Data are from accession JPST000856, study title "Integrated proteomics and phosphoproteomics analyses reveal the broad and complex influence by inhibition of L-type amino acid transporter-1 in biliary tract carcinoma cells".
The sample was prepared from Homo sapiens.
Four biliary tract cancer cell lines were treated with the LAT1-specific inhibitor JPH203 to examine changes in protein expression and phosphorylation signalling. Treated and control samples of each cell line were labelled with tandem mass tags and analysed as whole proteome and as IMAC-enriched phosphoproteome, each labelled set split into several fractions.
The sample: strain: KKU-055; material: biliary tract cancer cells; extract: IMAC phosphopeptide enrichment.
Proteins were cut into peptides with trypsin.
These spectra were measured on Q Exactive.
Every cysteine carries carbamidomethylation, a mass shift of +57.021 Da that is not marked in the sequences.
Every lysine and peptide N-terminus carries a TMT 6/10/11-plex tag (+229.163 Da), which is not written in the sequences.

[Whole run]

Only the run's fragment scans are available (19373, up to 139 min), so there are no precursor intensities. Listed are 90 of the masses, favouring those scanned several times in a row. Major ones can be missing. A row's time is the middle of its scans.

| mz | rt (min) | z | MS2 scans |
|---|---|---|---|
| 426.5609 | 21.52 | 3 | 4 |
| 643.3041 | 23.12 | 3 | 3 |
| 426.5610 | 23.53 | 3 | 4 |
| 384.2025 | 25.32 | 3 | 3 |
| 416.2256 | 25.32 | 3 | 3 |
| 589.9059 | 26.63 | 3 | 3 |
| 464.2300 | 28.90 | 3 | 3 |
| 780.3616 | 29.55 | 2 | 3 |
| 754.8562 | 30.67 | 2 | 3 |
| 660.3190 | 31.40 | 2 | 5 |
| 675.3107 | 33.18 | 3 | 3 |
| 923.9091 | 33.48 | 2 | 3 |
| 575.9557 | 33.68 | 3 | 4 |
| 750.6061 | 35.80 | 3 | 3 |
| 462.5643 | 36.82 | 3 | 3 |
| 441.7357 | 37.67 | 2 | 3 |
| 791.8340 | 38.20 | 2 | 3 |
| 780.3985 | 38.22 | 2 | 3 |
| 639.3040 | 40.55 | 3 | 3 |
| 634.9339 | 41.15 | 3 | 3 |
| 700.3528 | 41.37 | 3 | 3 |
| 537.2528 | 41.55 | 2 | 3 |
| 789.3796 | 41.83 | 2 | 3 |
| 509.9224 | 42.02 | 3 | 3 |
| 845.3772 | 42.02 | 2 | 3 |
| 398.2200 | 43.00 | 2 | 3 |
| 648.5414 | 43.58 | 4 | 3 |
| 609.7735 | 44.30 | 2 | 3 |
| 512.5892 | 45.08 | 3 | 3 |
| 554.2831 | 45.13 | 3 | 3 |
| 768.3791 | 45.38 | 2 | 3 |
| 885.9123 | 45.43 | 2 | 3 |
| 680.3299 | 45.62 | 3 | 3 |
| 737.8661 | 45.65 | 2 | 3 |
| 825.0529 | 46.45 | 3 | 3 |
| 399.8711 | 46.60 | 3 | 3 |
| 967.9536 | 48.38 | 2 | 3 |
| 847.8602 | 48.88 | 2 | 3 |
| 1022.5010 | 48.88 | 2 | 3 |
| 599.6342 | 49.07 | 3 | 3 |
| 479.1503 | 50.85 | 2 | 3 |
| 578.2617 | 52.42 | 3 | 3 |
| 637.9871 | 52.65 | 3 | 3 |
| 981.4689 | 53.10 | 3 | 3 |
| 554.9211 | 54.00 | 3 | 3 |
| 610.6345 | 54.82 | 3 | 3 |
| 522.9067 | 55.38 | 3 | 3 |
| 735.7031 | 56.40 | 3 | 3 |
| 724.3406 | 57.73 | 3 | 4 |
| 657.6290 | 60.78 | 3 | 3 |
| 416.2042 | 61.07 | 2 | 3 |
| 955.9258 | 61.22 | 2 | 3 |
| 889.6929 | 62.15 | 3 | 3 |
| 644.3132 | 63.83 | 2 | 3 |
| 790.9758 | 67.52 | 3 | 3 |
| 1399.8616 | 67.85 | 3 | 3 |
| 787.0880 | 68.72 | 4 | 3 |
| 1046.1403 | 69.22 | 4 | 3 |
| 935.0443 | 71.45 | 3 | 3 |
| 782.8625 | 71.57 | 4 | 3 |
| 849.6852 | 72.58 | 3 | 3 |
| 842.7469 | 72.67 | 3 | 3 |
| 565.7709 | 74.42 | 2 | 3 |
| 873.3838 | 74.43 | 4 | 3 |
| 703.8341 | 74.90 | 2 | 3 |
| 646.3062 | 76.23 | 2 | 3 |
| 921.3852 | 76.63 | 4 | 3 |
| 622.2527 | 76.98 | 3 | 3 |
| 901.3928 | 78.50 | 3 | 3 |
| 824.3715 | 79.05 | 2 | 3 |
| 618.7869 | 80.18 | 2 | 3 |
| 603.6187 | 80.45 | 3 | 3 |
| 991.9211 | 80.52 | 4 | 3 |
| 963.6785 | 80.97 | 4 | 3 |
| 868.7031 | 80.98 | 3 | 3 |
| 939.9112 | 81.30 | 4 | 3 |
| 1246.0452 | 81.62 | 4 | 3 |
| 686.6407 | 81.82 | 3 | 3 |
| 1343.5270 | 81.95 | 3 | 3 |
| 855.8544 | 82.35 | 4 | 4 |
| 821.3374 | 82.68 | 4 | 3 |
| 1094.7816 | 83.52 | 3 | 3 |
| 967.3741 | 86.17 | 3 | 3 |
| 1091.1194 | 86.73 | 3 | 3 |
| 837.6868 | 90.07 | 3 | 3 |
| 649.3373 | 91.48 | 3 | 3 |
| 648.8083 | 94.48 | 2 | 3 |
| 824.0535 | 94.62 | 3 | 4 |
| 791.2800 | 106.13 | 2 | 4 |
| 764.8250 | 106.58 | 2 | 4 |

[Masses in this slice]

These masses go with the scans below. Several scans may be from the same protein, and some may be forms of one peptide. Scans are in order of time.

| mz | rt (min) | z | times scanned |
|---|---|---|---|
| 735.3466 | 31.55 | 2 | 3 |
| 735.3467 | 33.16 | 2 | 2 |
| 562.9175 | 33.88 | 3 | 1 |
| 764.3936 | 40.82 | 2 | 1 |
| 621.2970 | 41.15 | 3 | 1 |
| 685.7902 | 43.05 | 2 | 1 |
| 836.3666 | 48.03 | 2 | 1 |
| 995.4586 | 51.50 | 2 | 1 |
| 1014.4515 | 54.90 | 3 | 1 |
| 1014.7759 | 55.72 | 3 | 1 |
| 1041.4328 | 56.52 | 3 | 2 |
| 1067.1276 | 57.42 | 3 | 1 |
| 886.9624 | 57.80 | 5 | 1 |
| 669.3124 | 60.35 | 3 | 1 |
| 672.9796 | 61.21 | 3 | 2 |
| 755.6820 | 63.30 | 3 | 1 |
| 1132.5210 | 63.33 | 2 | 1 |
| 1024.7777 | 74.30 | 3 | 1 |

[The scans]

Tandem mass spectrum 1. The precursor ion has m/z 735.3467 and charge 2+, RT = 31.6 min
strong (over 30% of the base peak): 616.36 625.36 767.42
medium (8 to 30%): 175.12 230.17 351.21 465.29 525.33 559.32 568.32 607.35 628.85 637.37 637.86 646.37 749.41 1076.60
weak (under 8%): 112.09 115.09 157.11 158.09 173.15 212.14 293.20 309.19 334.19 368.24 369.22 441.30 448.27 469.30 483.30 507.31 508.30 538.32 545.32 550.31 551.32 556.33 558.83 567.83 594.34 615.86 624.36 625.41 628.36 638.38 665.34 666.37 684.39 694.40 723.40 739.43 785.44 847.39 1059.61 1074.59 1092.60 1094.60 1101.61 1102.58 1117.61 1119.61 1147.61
Identified fragments: no ion series assigned
Rank 1: not identified

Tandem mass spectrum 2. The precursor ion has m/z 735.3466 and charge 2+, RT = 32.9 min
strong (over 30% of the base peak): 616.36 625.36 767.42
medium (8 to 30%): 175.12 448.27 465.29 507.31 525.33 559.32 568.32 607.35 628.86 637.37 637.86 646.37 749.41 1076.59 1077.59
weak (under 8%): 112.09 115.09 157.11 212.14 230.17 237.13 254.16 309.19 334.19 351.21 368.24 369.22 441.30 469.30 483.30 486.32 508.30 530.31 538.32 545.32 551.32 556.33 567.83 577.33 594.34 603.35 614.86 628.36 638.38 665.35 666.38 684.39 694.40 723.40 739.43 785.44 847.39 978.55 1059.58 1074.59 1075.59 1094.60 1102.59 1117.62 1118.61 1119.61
Identified fragments: no ion series assigned
Rank 1: no reliable match

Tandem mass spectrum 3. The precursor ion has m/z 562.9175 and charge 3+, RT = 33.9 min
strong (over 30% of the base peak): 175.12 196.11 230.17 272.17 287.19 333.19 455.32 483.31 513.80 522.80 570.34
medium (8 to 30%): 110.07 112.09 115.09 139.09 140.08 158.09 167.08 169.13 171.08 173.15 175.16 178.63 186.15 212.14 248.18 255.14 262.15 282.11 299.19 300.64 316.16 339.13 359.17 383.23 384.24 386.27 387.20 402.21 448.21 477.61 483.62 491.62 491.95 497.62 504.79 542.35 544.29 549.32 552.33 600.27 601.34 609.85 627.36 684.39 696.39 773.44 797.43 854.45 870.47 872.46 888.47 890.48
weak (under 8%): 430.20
Identified fragments: y1 at 175.12, y2 at 262.15, y3 at 333.19, b1 at 287.19, b2 at 384.24, b3 at 483.31, b4 at 570.34, b5 at 627.36, y1-NH3 at 158.09, y3-NH3 at 316.16, y4-NH3 at 430.20, b4-H2O at 552.33, b6-H3PO4 at 696.39, a3 at 455.32, a4 at 542.35, Imm-R-NH3 at 112.09, intact tag at 230.17
Rank 1: GPVSGS[Phospho]PDSM[Oxidation]NASR
Reliability: 80%
Other candidates: GPVSGSPDS[Phospho]M[Oxidation]NASR (20%)
Same sequence; the site is what is uncertain.
From: Inhibitor of nuclear factor kappa-B kinase subunit beta (IKBKB, O14920)

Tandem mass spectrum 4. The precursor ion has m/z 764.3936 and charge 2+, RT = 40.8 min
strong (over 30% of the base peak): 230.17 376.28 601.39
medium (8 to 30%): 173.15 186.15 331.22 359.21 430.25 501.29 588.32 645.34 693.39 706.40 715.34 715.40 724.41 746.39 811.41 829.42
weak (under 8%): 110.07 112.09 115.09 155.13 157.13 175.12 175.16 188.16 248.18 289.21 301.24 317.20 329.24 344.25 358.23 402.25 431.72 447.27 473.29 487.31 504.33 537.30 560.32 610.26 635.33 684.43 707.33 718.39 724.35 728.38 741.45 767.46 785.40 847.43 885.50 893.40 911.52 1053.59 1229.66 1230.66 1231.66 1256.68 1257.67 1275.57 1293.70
Identified fragments: y1 at 376.28, y2 at 504.33, y3 at 601.39, b1 at 359.21, b2 at 430.25, b3 at 501.29, b4 at 588.32, b5 at 645.34, b6 at 746.39, y2-NH3 at 487.31, y4-H3PO4 at 684.43, b6-H2O at 728.38, b7-H3PO4 at 829.42, a1 at 331.22, a2 at 402.25, a3 at 473.29, a4 at 560.32, a6 at 718.39, prec-H3PO4(2+) at 715.40, intact tag at 230.17
Rank 1: EAASGTT[Phospho]PQK
Reliability: 98%
From: Treacle protein (TCOF1, Q13428)

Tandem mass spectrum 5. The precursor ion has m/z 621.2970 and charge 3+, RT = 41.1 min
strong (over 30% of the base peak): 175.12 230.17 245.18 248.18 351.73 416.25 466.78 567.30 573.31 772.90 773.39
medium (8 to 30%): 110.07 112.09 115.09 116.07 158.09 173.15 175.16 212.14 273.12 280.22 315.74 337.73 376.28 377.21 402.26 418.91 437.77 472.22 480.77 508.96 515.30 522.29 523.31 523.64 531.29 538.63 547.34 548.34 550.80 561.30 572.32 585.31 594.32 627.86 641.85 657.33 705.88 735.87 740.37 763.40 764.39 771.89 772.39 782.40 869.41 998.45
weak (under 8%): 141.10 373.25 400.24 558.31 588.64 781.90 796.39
Identified fragments: y1 at 175.12, y4 at 531.29, b2(2+) at 351.73, b3(2+) at 416.25, b4(2+) at 480.77, y1-NH3 at 158.09, y2-NH3 at 273.12, y6-H3PO4 at 657.33, prec-H3PO4(3+) at 588.64, Imm-R-NH3 at 112.09, intact tag at 230.17
Rank 1: KDEEM[Oxidation]GS[Phospho]LQDR
Reliability: 99%
From: Centrosomal protein of 128 kDa (CEP128, Q6ZU80)

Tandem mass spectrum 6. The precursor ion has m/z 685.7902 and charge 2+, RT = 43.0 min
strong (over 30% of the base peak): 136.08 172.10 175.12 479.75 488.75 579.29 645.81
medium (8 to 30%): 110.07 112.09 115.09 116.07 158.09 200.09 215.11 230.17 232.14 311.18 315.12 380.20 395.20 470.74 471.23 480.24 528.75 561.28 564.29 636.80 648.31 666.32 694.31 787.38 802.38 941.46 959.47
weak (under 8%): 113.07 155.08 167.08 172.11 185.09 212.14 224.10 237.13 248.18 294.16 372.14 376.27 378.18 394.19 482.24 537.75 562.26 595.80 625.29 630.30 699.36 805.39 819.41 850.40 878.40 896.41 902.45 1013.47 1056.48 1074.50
Identified fragments: no ion series assigned
Rank 1: unassigned

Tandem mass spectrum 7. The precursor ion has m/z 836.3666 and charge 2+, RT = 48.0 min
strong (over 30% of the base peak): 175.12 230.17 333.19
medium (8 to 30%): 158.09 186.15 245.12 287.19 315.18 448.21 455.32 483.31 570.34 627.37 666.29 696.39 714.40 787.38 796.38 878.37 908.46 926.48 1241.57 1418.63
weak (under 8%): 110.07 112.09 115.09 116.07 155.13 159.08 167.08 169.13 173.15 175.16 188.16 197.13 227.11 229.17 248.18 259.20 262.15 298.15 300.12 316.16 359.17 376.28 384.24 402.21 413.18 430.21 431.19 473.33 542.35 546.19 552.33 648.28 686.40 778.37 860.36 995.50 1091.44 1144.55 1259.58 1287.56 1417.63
Identified fragments: y1 at 175.12, y2 at 262.15, y3 at 333.19, y4 at 448.21, b1 at 287.19, b2 at 384.24, b3 at 483.31, b4 at 570.34, b5 at 627.37, b6 at 714.40, b8 at 926.48, y1-NH3 at 158.09, y2-NH3 at 245.12, y3-H2O at 315.18, y3-NH3 at 316.16, y4-H2O at 430.21, y4-NH3 at 431.19, y6-H3PO4 at 648.28, y8-H3PO4 at 860.36, y11-H3PO4 at 1091.44, y13-H3PO4 at 1287.56, b4-H2O at 552.33, b6-H2O at 696.39, b8-H2O at 908.46, b9-H3PO4 at 995.50, b11-H3PO4 at 1241.57, a1 at 259.20, a3 at 455.32, a4 at 542.35, a6 at 686.40, prec-H3PO4(2+) at 787.38, internal AS at 159.08, internal PV-CO at 169.13, internal PV at 197.13, internal SPD at 300.12, Imm-R-NH3 at 112.09, intact tag at 230.17
Rank 1: GPVSGSPDS[Phospho]MN[Deamidated]ASR
Reliability: 90%
From: Inhibitor of nuclear factor kappa-B kinase subunit beta (IKBKB, O14920)

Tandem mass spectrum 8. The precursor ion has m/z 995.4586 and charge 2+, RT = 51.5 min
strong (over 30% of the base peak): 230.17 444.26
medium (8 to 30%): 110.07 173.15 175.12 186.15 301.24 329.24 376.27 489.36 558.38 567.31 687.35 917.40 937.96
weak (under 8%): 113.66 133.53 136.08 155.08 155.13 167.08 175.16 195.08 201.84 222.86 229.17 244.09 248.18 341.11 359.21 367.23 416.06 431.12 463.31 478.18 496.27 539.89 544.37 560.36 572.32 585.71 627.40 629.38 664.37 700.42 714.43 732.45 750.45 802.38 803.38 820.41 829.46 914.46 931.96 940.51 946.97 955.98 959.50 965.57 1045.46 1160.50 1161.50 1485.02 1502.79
Identified fragments: y1 at 376.27, y2 at 489.36, b1 at 329.24, b2 at 444.26, b3 at 572.32, b4 at 687.35, b5 at 802.38, b6 at 917.40, b7 at 1045.46, b8 at 1160.50, y3-H3PO4 at 558.38, y5-H3PO4 at 732.45, a1 at 301.24, intact tag at 230.17, b8 M+1 at 1161.50
Rank 1: VDQDDDQDSSS[Phospho]LK
Reliability: 70%
Other candidates: VDQDDDQDSS[Phospho]SLK (15%); VDQDDDQDS[Phospho]SSLK (15%)
Same sequence; the site is what is uncertain.
From: RING finger protein 214 (RNF214, Q8ND24)

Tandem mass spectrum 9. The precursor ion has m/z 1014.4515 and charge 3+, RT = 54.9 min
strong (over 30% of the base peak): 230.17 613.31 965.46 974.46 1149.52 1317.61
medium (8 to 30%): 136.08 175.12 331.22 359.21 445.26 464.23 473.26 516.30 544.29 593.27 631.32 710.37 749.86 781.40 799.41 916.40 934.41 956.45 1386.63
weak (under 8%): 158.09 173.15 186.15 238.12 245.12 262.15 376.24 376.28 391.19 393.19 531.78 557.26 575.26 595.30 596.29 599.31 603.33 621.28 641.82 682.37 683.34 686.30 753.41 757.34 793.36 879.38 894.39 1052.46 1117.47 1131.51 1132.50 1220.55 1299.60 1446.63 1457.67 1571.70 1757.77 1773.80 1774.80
Identified fragments: y1 at 175.12, y3 at 391.19, y5 at 621.28, y8 at 934.41, b8(2+) at 531.78, b9(2+) at 613.31, b10(2+) at 641.82, y1-NH3 at 158.09, y8-H2O at 916.40, y10-H3PO4 at 1117.47, y13-H3PO4 at 1446.63, b11-H2O(2+) at 683.34, Imm-Y at 136.08, intact tag at 230.17
Rank 1: RGPNYTSGYGTNSELS[Phospho]NPSETESER
Reliability: 60%
Other candidates: RGPNYTSGYGTNSELSNPS[Phospho]ETESER (20%)
Same sequence; the site is what is uncertain.
From: RNA-binding protein FXR1 (FXR1, P51114), if the peptide is right

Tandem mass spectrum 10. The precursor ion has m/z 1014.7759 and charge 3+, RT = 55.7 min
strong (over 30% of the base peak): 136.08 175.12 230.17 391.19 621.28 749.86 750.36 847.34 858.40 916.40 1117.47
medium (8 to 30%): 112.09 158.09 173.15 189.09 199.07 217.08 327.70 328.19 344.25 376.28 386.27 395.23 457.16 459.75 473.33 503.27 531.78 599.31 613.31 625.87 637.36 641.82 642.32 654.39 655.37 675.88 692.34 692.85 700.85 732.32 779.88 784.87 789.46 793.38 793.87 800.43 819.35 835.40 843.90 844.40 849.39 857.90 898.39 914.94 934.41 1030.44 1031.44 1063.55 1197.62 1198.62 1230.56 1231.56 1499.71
Identified fragments: y1 at 175.12, y3 at 391.19, y5 at 621.28, b1 at 386.27, b4 at 654.39, b4(2+) at 327.70, b6(2+) at 459.75, b7(2+) at 503.27, b8(2+) at 531.78, b9(2+) at 613.31, b10(2+) at 641.82, b11(2+) at 692.34, y1-NH3 at 158.09, y6-H2O at 732.32, y7-H3PO4 at 819.35, y8-H3PO4 at 916.40, y9-H3PO4 at 1030.44, y10-H3PO4 at 1117.47, y11-H3PO4 at 1230.56, b4-NH3 at 637.36, b5-NH3 at 800.43, Imm-R-NH3 at 112.09, Imm-Y at 136.08, intact tag at 230.17, b10(2+) M+1 at 642.32, b11(2+) M+1 at 692.85, y9-H3PO4 M+1 at 1031.44, y11-H3PO4 M+1 at 1231.56
Rank 1: RGPNYTSGYGTNSELSNPS[Phospho]ETESER as its M+1 isotope
Reliability: 85%
Other candidates: RGPNYTSGYGTNSELS[Phospho]NPSETESER as its M+1 isotope (15%)
Same sequence; the site is what is uncertain.
From: RNA-binding protein FXR1 (FXR1, P51114)

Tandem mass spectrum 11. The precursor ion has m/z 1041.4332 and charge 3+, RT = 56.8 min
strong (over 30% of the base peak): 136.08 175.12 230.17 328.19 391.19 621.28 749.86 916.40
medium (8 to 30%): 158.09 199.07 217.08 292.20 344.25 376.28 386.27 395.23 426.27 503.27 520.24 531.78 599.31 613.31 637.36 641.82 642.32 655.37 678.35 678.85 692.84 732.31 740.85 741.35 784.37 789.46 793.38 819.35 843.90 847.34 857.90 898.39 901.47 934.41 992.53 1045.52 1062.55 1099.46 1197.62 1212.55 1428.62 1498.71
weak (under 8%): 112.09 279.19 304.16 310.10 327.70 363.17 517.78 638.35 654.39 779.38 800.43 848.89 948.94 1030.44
Identified fragments: y1 at 175.12, y2 at 304.16, y3 at 391.19, y4 at 520.24, y5 at 621.28, b1 at 386.27, b4 at 654.39, b4(2+) at 327.70, b7(2+) at 503.27, b8 at 1062.55, b8(2+) at 531.78, b9(2+) at 613.31, b10(2+) at 641.82, b12 at 1498.71, b12(2+) at 749.86, y1-NH3 at 158.09, y6-H2O at 732.31, y7-H3PO4 at 819.35, y8-H3PO4 at 916.40, y9-H3PO4 at 1030.44, b2-NH3 at 426.27, b4-NH3 at 637.36, b5-NH3 at 800.43, b6-NH3 at 901.47, b8-NH3 at 1045.52, b12-H2O(2+) at 740.85, b12-NH3(2+) at 741.35, b13-H3PO4(2+) at 784.37, b14-H3PO4(2+) at 848.89, b16-H3PO4(2+) at 948.94, internal TN[Deamidated]-H2O at 199.07, internal TN[Deamidated] at 217.08, Imm-R-NH3 at 112.09, Imm-Y at 136.08, intact tag at 230.17, b10(2+) M+1 at 642.32
Rank 1: RGPNYTSGYGTN[Deamidated]S[Phospho]ELSNPS[Phospho]ETESER
Reliability: 90%
From: RNA-binding protein FXR1 (FXR1, P51114)

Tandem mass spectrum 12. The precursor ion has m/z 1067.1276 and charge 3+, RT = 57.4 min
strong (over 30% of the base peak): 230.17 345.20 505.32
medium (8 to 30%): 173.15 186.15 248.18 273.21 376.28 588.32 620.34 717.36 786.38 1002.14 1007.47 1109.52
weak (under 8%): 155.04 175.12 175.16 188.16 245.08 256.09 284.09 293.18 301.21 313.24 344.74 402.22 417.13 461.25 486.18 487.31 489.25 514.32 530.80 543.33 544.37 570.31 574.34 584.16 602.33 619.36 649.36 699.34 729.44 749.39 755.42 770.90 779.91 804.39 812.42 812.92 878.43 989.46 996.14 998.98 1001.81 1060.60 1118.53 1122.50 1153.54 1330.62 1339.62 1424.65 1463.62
Identified fragments: y1 at 376.28, y2 at 505.32, y3 at 620.34, y4 at 749.39, y5 at 878.43, y6 at 1007.47, y7 at 1122.50, y15(2+) at 1118.53, b1 at 345.20, b2 at 402.22, y2-H2O at 487.31, y3-H2O at 602.33, y6-H2O at 989.46, y10-H2O at 1463.62, y15-H2O(2+) at 1109.52, b5-H3PO4 at 699.34, internal PGKQD at 755.42, intact tag at 230.17
Rank 1: N[Deamidated]GS[Phospho]LDS[Phospho]PGKQDTEEDEEEDEK
Reliability: 90%
From: Nuclear migration protein nudC (NUDC, Q9Y266)

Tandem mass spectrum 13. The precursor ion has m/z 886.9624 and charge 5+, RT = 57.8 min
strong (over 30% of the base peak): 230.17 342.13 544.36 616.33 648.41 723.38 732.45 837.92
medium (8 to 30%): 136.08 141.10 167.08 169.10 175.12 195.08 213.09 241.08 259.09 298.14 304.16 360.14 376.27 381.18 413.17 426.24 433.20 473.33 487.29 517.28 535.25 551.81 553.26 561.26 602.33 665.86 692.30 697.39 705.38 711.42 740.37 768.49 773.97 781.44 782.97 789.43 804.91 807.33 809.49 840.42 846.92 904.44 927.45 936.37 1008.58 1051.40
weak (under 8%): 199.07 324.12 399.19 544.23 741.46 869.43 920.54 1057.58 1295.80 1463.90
Identified fragments: y1 at 175.12, y2 at 304.16, y3 at 433.20, y4 at 561.26, y5 at 692.30, y6 at 807.33, y7 at 936.37, y8 at 1051.40, b4(2+) at 487.29, b5(2+) at 551.81, b6(2+) at 616.33, b7(2+) at 665.86, b8(2+) at 723.38, b9(2+) at 804.91, b10(2+) at 869.43, y4-NH3 at 544.23, Imm-Y at 136.08, intact tag at 230.17
Rank 1: EKQEEEVDYES[Phospho]EEEEEREGEENDDEDMQEER as its M+1 isotope
Reliability: 80%
Other candidates: EKQEEEVDY[Phospho]ESEEEEEREGEENDDEDMQEER as its M+1 isotope (15%); EKQEEEVDYES[Phospho]EEEEEREGEEN[Deamidated]DDEDMQEER (5%)
From: DNA-directed RNA polymerase I subunit RPA1 (POLR1A, O95602)

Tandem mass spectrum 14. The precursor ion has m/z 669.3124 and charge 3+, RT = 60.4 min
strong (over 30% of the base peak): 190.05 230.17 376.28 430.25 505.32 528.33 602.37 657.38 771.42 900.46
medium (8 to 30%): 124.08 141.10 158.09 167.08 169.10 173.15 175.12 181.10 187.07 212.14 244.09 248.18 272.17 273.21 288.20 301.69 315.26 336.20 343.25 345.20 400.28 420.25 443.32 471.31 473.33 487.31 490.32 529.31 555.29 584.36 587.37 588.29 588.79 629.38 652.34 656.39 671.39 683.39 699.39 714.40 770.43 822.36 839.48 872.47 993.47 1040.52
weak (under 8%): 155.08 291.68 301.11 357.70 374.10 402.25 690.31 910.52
Identified fragments: y1 at 376.28, y2 at 505.32, y3 at 602.37, y3(2+) at 301.69, b1 at 343.25, b2 at 400.28, b3 at 471.31, b4 at 528.33, b5 at 657.38, b6 at 714.40, b7 at 771.42, b8 at 900.46, y2-H2O at 487.31, y3-H2O at 584.36, y4-H3PO4 at 671.39, y4-H3PO4(2+) at 336.20, b10-H3PO4 at 1040.52, a1 at 315.26, a3 at 443.32, a5 at 629.38, a8 at 872.47, internal GE at 187.07, internal GEG at 244.09, internal GEGG at 301.11, intact tag at 230.17
Rank 1: LGAGEGGEAS[Phospho]VS[Phospho]PEK
Reliability: 99%
From: Treacle protein (TCOF1, Q13428)

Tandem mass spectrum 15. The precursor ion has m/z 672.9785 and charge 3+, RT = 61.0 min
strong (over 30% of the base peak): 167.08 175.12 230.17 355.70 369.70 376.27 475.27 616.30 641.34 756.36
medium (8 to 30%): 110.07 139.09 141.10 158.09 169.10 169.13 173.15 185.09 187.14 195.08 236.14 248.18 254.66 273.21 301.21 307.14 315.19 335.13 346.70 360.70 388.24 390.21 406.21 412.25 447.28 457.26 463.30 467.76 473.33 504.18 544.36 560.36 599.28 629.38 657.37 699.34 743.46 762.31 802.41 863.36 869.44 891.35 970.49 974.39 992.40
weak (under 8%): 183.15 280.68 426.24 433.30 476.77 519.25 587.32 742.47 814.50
Identified fragments: y1 at 175.12, y3 at 390.21, y4 at 519.25, y5 at 616.30, b1 at 301.21, b2 at 388.24, b3 at 475.27, y1-NH3 at 158.09, y5-NH3 at 599.28, y6-H3PO4 at 699.34, y7-H3PO4 at 756.36, y8-H3PO4 at 869.44, y9-H3PO4 at 970.49, b3-H2O at 457.26, b5-H3PO4 at 641.34, a1 at 273.21, a3 at 447.28, intact tag at 230.17
Rank 1: ASSPS[Phospho]PLTIGT[Phospho]PESQR
Reliability: 98%
From: mRNA-decapping enzyme 1A (DCP1A, Q9NPI6)

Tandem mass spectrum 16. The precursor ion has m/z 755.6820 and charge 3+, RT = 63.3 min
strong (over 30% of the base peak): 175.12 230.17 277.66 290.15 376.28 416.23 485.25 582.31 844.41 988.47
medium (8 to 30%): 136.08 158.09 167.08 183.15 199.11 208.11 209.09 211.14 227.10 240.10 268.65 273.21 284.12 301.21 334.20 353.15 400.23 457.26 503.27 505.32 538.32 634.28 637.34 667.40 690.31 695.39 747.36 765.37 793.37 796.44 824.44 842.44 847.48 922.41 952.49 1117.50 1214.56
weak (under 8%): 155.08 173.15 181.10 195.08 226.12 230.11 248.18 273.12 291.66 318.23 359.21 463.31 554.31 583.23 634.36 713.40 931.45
Identified fragments: y1 at 175.12, y2 at 290.15, y5 at 634.28, y6 at 747.36, y7 at 844.41, y8 at 931.45, y9 at 988.47, y10 at 1117.50, y11 at 1214.56, b1 at 301.21, b2 at 416.23, b3 at 583.23, b5 at 793.37, b6 at 922.41, y1-NH3 at 158.09, y2-NH3 at 273.12, b3-H3PO4 at 485.25, b4-H3PO4 at 582.31, b5-H3PO4 at 695.39, b6-H3PO4 at 824.44, b7-H3PO4 at 952.49, a1 at 273.21, a5 at 765.37, internal PL-CO at 183.15, internal PE-CO at 199.11, internal PE-H2O at 209.09, internal PL at 211.14, internal QP at 226.12, internal PE at 227.10, internal TQ at 230.11, internal PEG at 284.12, intact tag at 230.17
Rank 1: ADS[Phospho]PLEQPEGSPLTQDDR as its M+1 isotope
Reliability: 99%
From: Macrophage colony-stimulating factor 1 (CSF1, P09603)

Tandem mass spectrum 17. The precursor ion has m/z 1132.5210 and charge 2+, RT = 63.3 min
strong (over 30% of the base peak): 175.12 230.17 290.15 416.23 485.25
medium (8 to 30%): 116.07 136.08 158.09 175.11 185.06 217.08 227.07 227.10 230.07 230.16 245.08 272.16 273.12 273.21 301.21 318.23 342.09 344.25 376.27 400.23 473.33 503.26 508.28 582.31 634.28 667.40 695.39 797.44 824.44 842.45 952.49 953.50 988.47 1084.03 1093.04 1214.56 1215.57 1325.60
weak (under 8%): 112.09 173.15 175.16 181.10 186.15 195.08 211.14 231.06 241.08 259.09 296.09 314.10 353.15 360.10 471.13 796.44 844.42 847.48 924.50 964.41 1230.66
Identified fragments: y1 at 175.12, y2 at 290.15, y5 at 634.28, y7 at 844.42, y9 at 988.47, y11 at 1214.56, b1 at 301.21, b2 at 416.23, y1-NH3 at 158.09, y2-NH3 at 273.12, y12-NH3 at 1325.60, b3-H3PO4 at 485.25, b4-H3PO4 at 582.31, b5-H3PO4 at 695.39, b6-H3PO4 at 824.44, b7-H3PO4 at 952.49, a1 at 273.21, internal PL at 211.14, internal PE at 227.10, internal DD at 231.06, Imm-R-NH3 at 112.09, intact tag at 230.17, y11 M+1 at 1215.57
Rank 1: ADS[Phospho]PLEQPEGSPLTQDDR
Reliability: 99%
From: Macrophage colony-stimulating factor 1 (CSF1, P09603)

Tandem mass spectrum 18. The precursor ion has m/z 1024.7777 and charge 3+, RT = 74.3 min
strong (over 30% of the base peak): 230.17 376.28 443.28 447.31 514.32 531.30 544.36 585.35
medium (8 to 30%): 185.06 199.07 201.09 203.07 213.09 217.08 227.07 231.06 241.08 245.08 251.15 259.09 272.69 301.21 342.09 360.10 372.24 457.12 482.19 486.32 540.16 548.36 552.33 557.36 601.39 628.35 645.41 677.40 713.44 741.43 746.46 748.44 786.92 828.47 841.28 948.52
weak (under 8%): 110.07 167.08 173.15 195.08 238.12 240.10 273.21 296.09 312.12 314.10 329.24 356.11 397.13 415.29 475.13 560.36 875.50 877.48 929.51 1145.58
Identified fragments: y1 at 376.28, y2 at 447.31, y3 at 548.36, y4 at 677.40, y5 at 748.44, y6 at 877.48, y7 at 948.52, b1 at 329.24, b3 at 531.30, b4 at 628.35, b5 at 741.43, b6 at 828.47, b7 at 929.51, b9 at 1145.58, a5 at 713.44, intact tag at 230.17
Rank 1: VSDPISTSES[Phospho]S[Phospho]EEEEEAEAETAK
Reliability: 35%
Other candidates: VSDPISTS[Phospho]ES[Phospho]SEEEEEAEAETAK (30%); VSDPISTS[Phospho]ESS[Phospho]EEEEEAEAETAK (25%)
Same sequence; the site is what is uncertain.
From: Treacle protein (TCOF1, Q13428)

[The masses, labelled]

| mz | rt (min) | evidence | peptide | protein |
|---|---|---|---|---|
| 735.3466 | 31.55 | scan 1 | unlabelled | - |
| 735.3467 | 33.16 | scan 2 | unlabelled | - |
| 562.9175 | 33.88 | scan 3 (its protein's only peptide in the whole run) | GPVSGS[Phospho]PDSM[Oxidation]NASR (site uncertain) | IKBKB (rests on one peptide) |
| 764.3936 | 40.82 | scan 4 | EAASGTT[Phospho]PQK | TCOF1 |
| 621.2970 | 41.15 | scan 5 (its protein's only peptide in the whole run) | KDEEM[Oxidation]GS[Phospho]LQDR | CEP128 (rests on one peptide) |
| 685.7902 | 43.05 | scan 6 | unlabelled | - |
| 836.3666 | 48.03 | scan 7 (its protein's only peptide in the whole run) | GPVSGSPDS[Phospho]MN[Deamidated]ASR | IKBKB (rests on one peptide) |
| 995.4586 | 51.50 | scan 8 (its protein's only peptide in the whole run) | VDQDDDQDSSS[Phospho]LK (site uncertain) | RNF214 (rests on one peptide) |
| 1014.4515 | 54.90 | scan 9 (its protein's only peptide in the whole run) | RGPNYTSGYGTNSELS[Phospho]NPSETESER (uncertain) | FXR1, if the peptide is right (rests on one peptide) |
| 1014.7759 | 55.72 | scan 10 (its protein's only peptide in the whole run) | RGPNYTSGYGTNSELSNPS[Phospho]ETESER as its M+1 isotope (site uncertain) | FXR1 (rests on one peptide) |
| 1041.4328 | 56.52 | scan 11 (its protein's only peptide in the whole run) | RGPNYTSGYGTN[Deamidated]S[Phospho]ELSNPS[Phospho]ETESER | FXR1 (rests on one peptide) |
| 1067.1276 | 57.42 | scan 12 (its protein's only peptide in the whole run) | N[Deamidated]GS[Phospho]LDS[Phospho]PGKQDTEEDEEEDEK | NUDC (rests on one peptide) |
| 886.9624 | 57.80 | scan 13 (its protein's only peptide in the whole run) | EKQEEEVDYES[Phospho]EEEEEREGEENDDEDMQEER as its M+1 isotope (modification uncertain) | POLR1A (rests on one peptide) |
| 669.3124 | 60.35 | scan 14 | LGAGEGGEAS[Phospho]VS[Phospho]PEK | TCOF1 |
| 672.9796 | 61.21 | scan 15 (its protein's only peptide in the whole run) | ASSPS[Phospho]PLTIGT[Phospho]PESQR | DCP1A (rests on one peptide) |
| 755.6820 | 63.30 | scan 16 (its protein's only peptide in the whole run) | ADS[Phospho]PLEQPEGSPLTQDDR as its M+1 isotope | CSF1 (rests on one peptide) |
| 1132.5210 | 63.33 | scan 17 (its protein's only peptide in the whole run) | ADS[Phospho]PLEQPEGSPLTQDDR | CSF1 (rests on one peptide) |
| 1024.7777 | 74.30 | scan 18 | VSDPISTSES[Phospho]S[Phospho]EEEEEAEAETAK (site uncertain) | TCOF1 |

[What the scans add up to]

- Scans 4, 14 and 18: 3 peptides of Treacle protein (TCOF1, Q13428). These scans cover residues 78-100, 1264-1273 and 1367-1381 of its 1488 residues.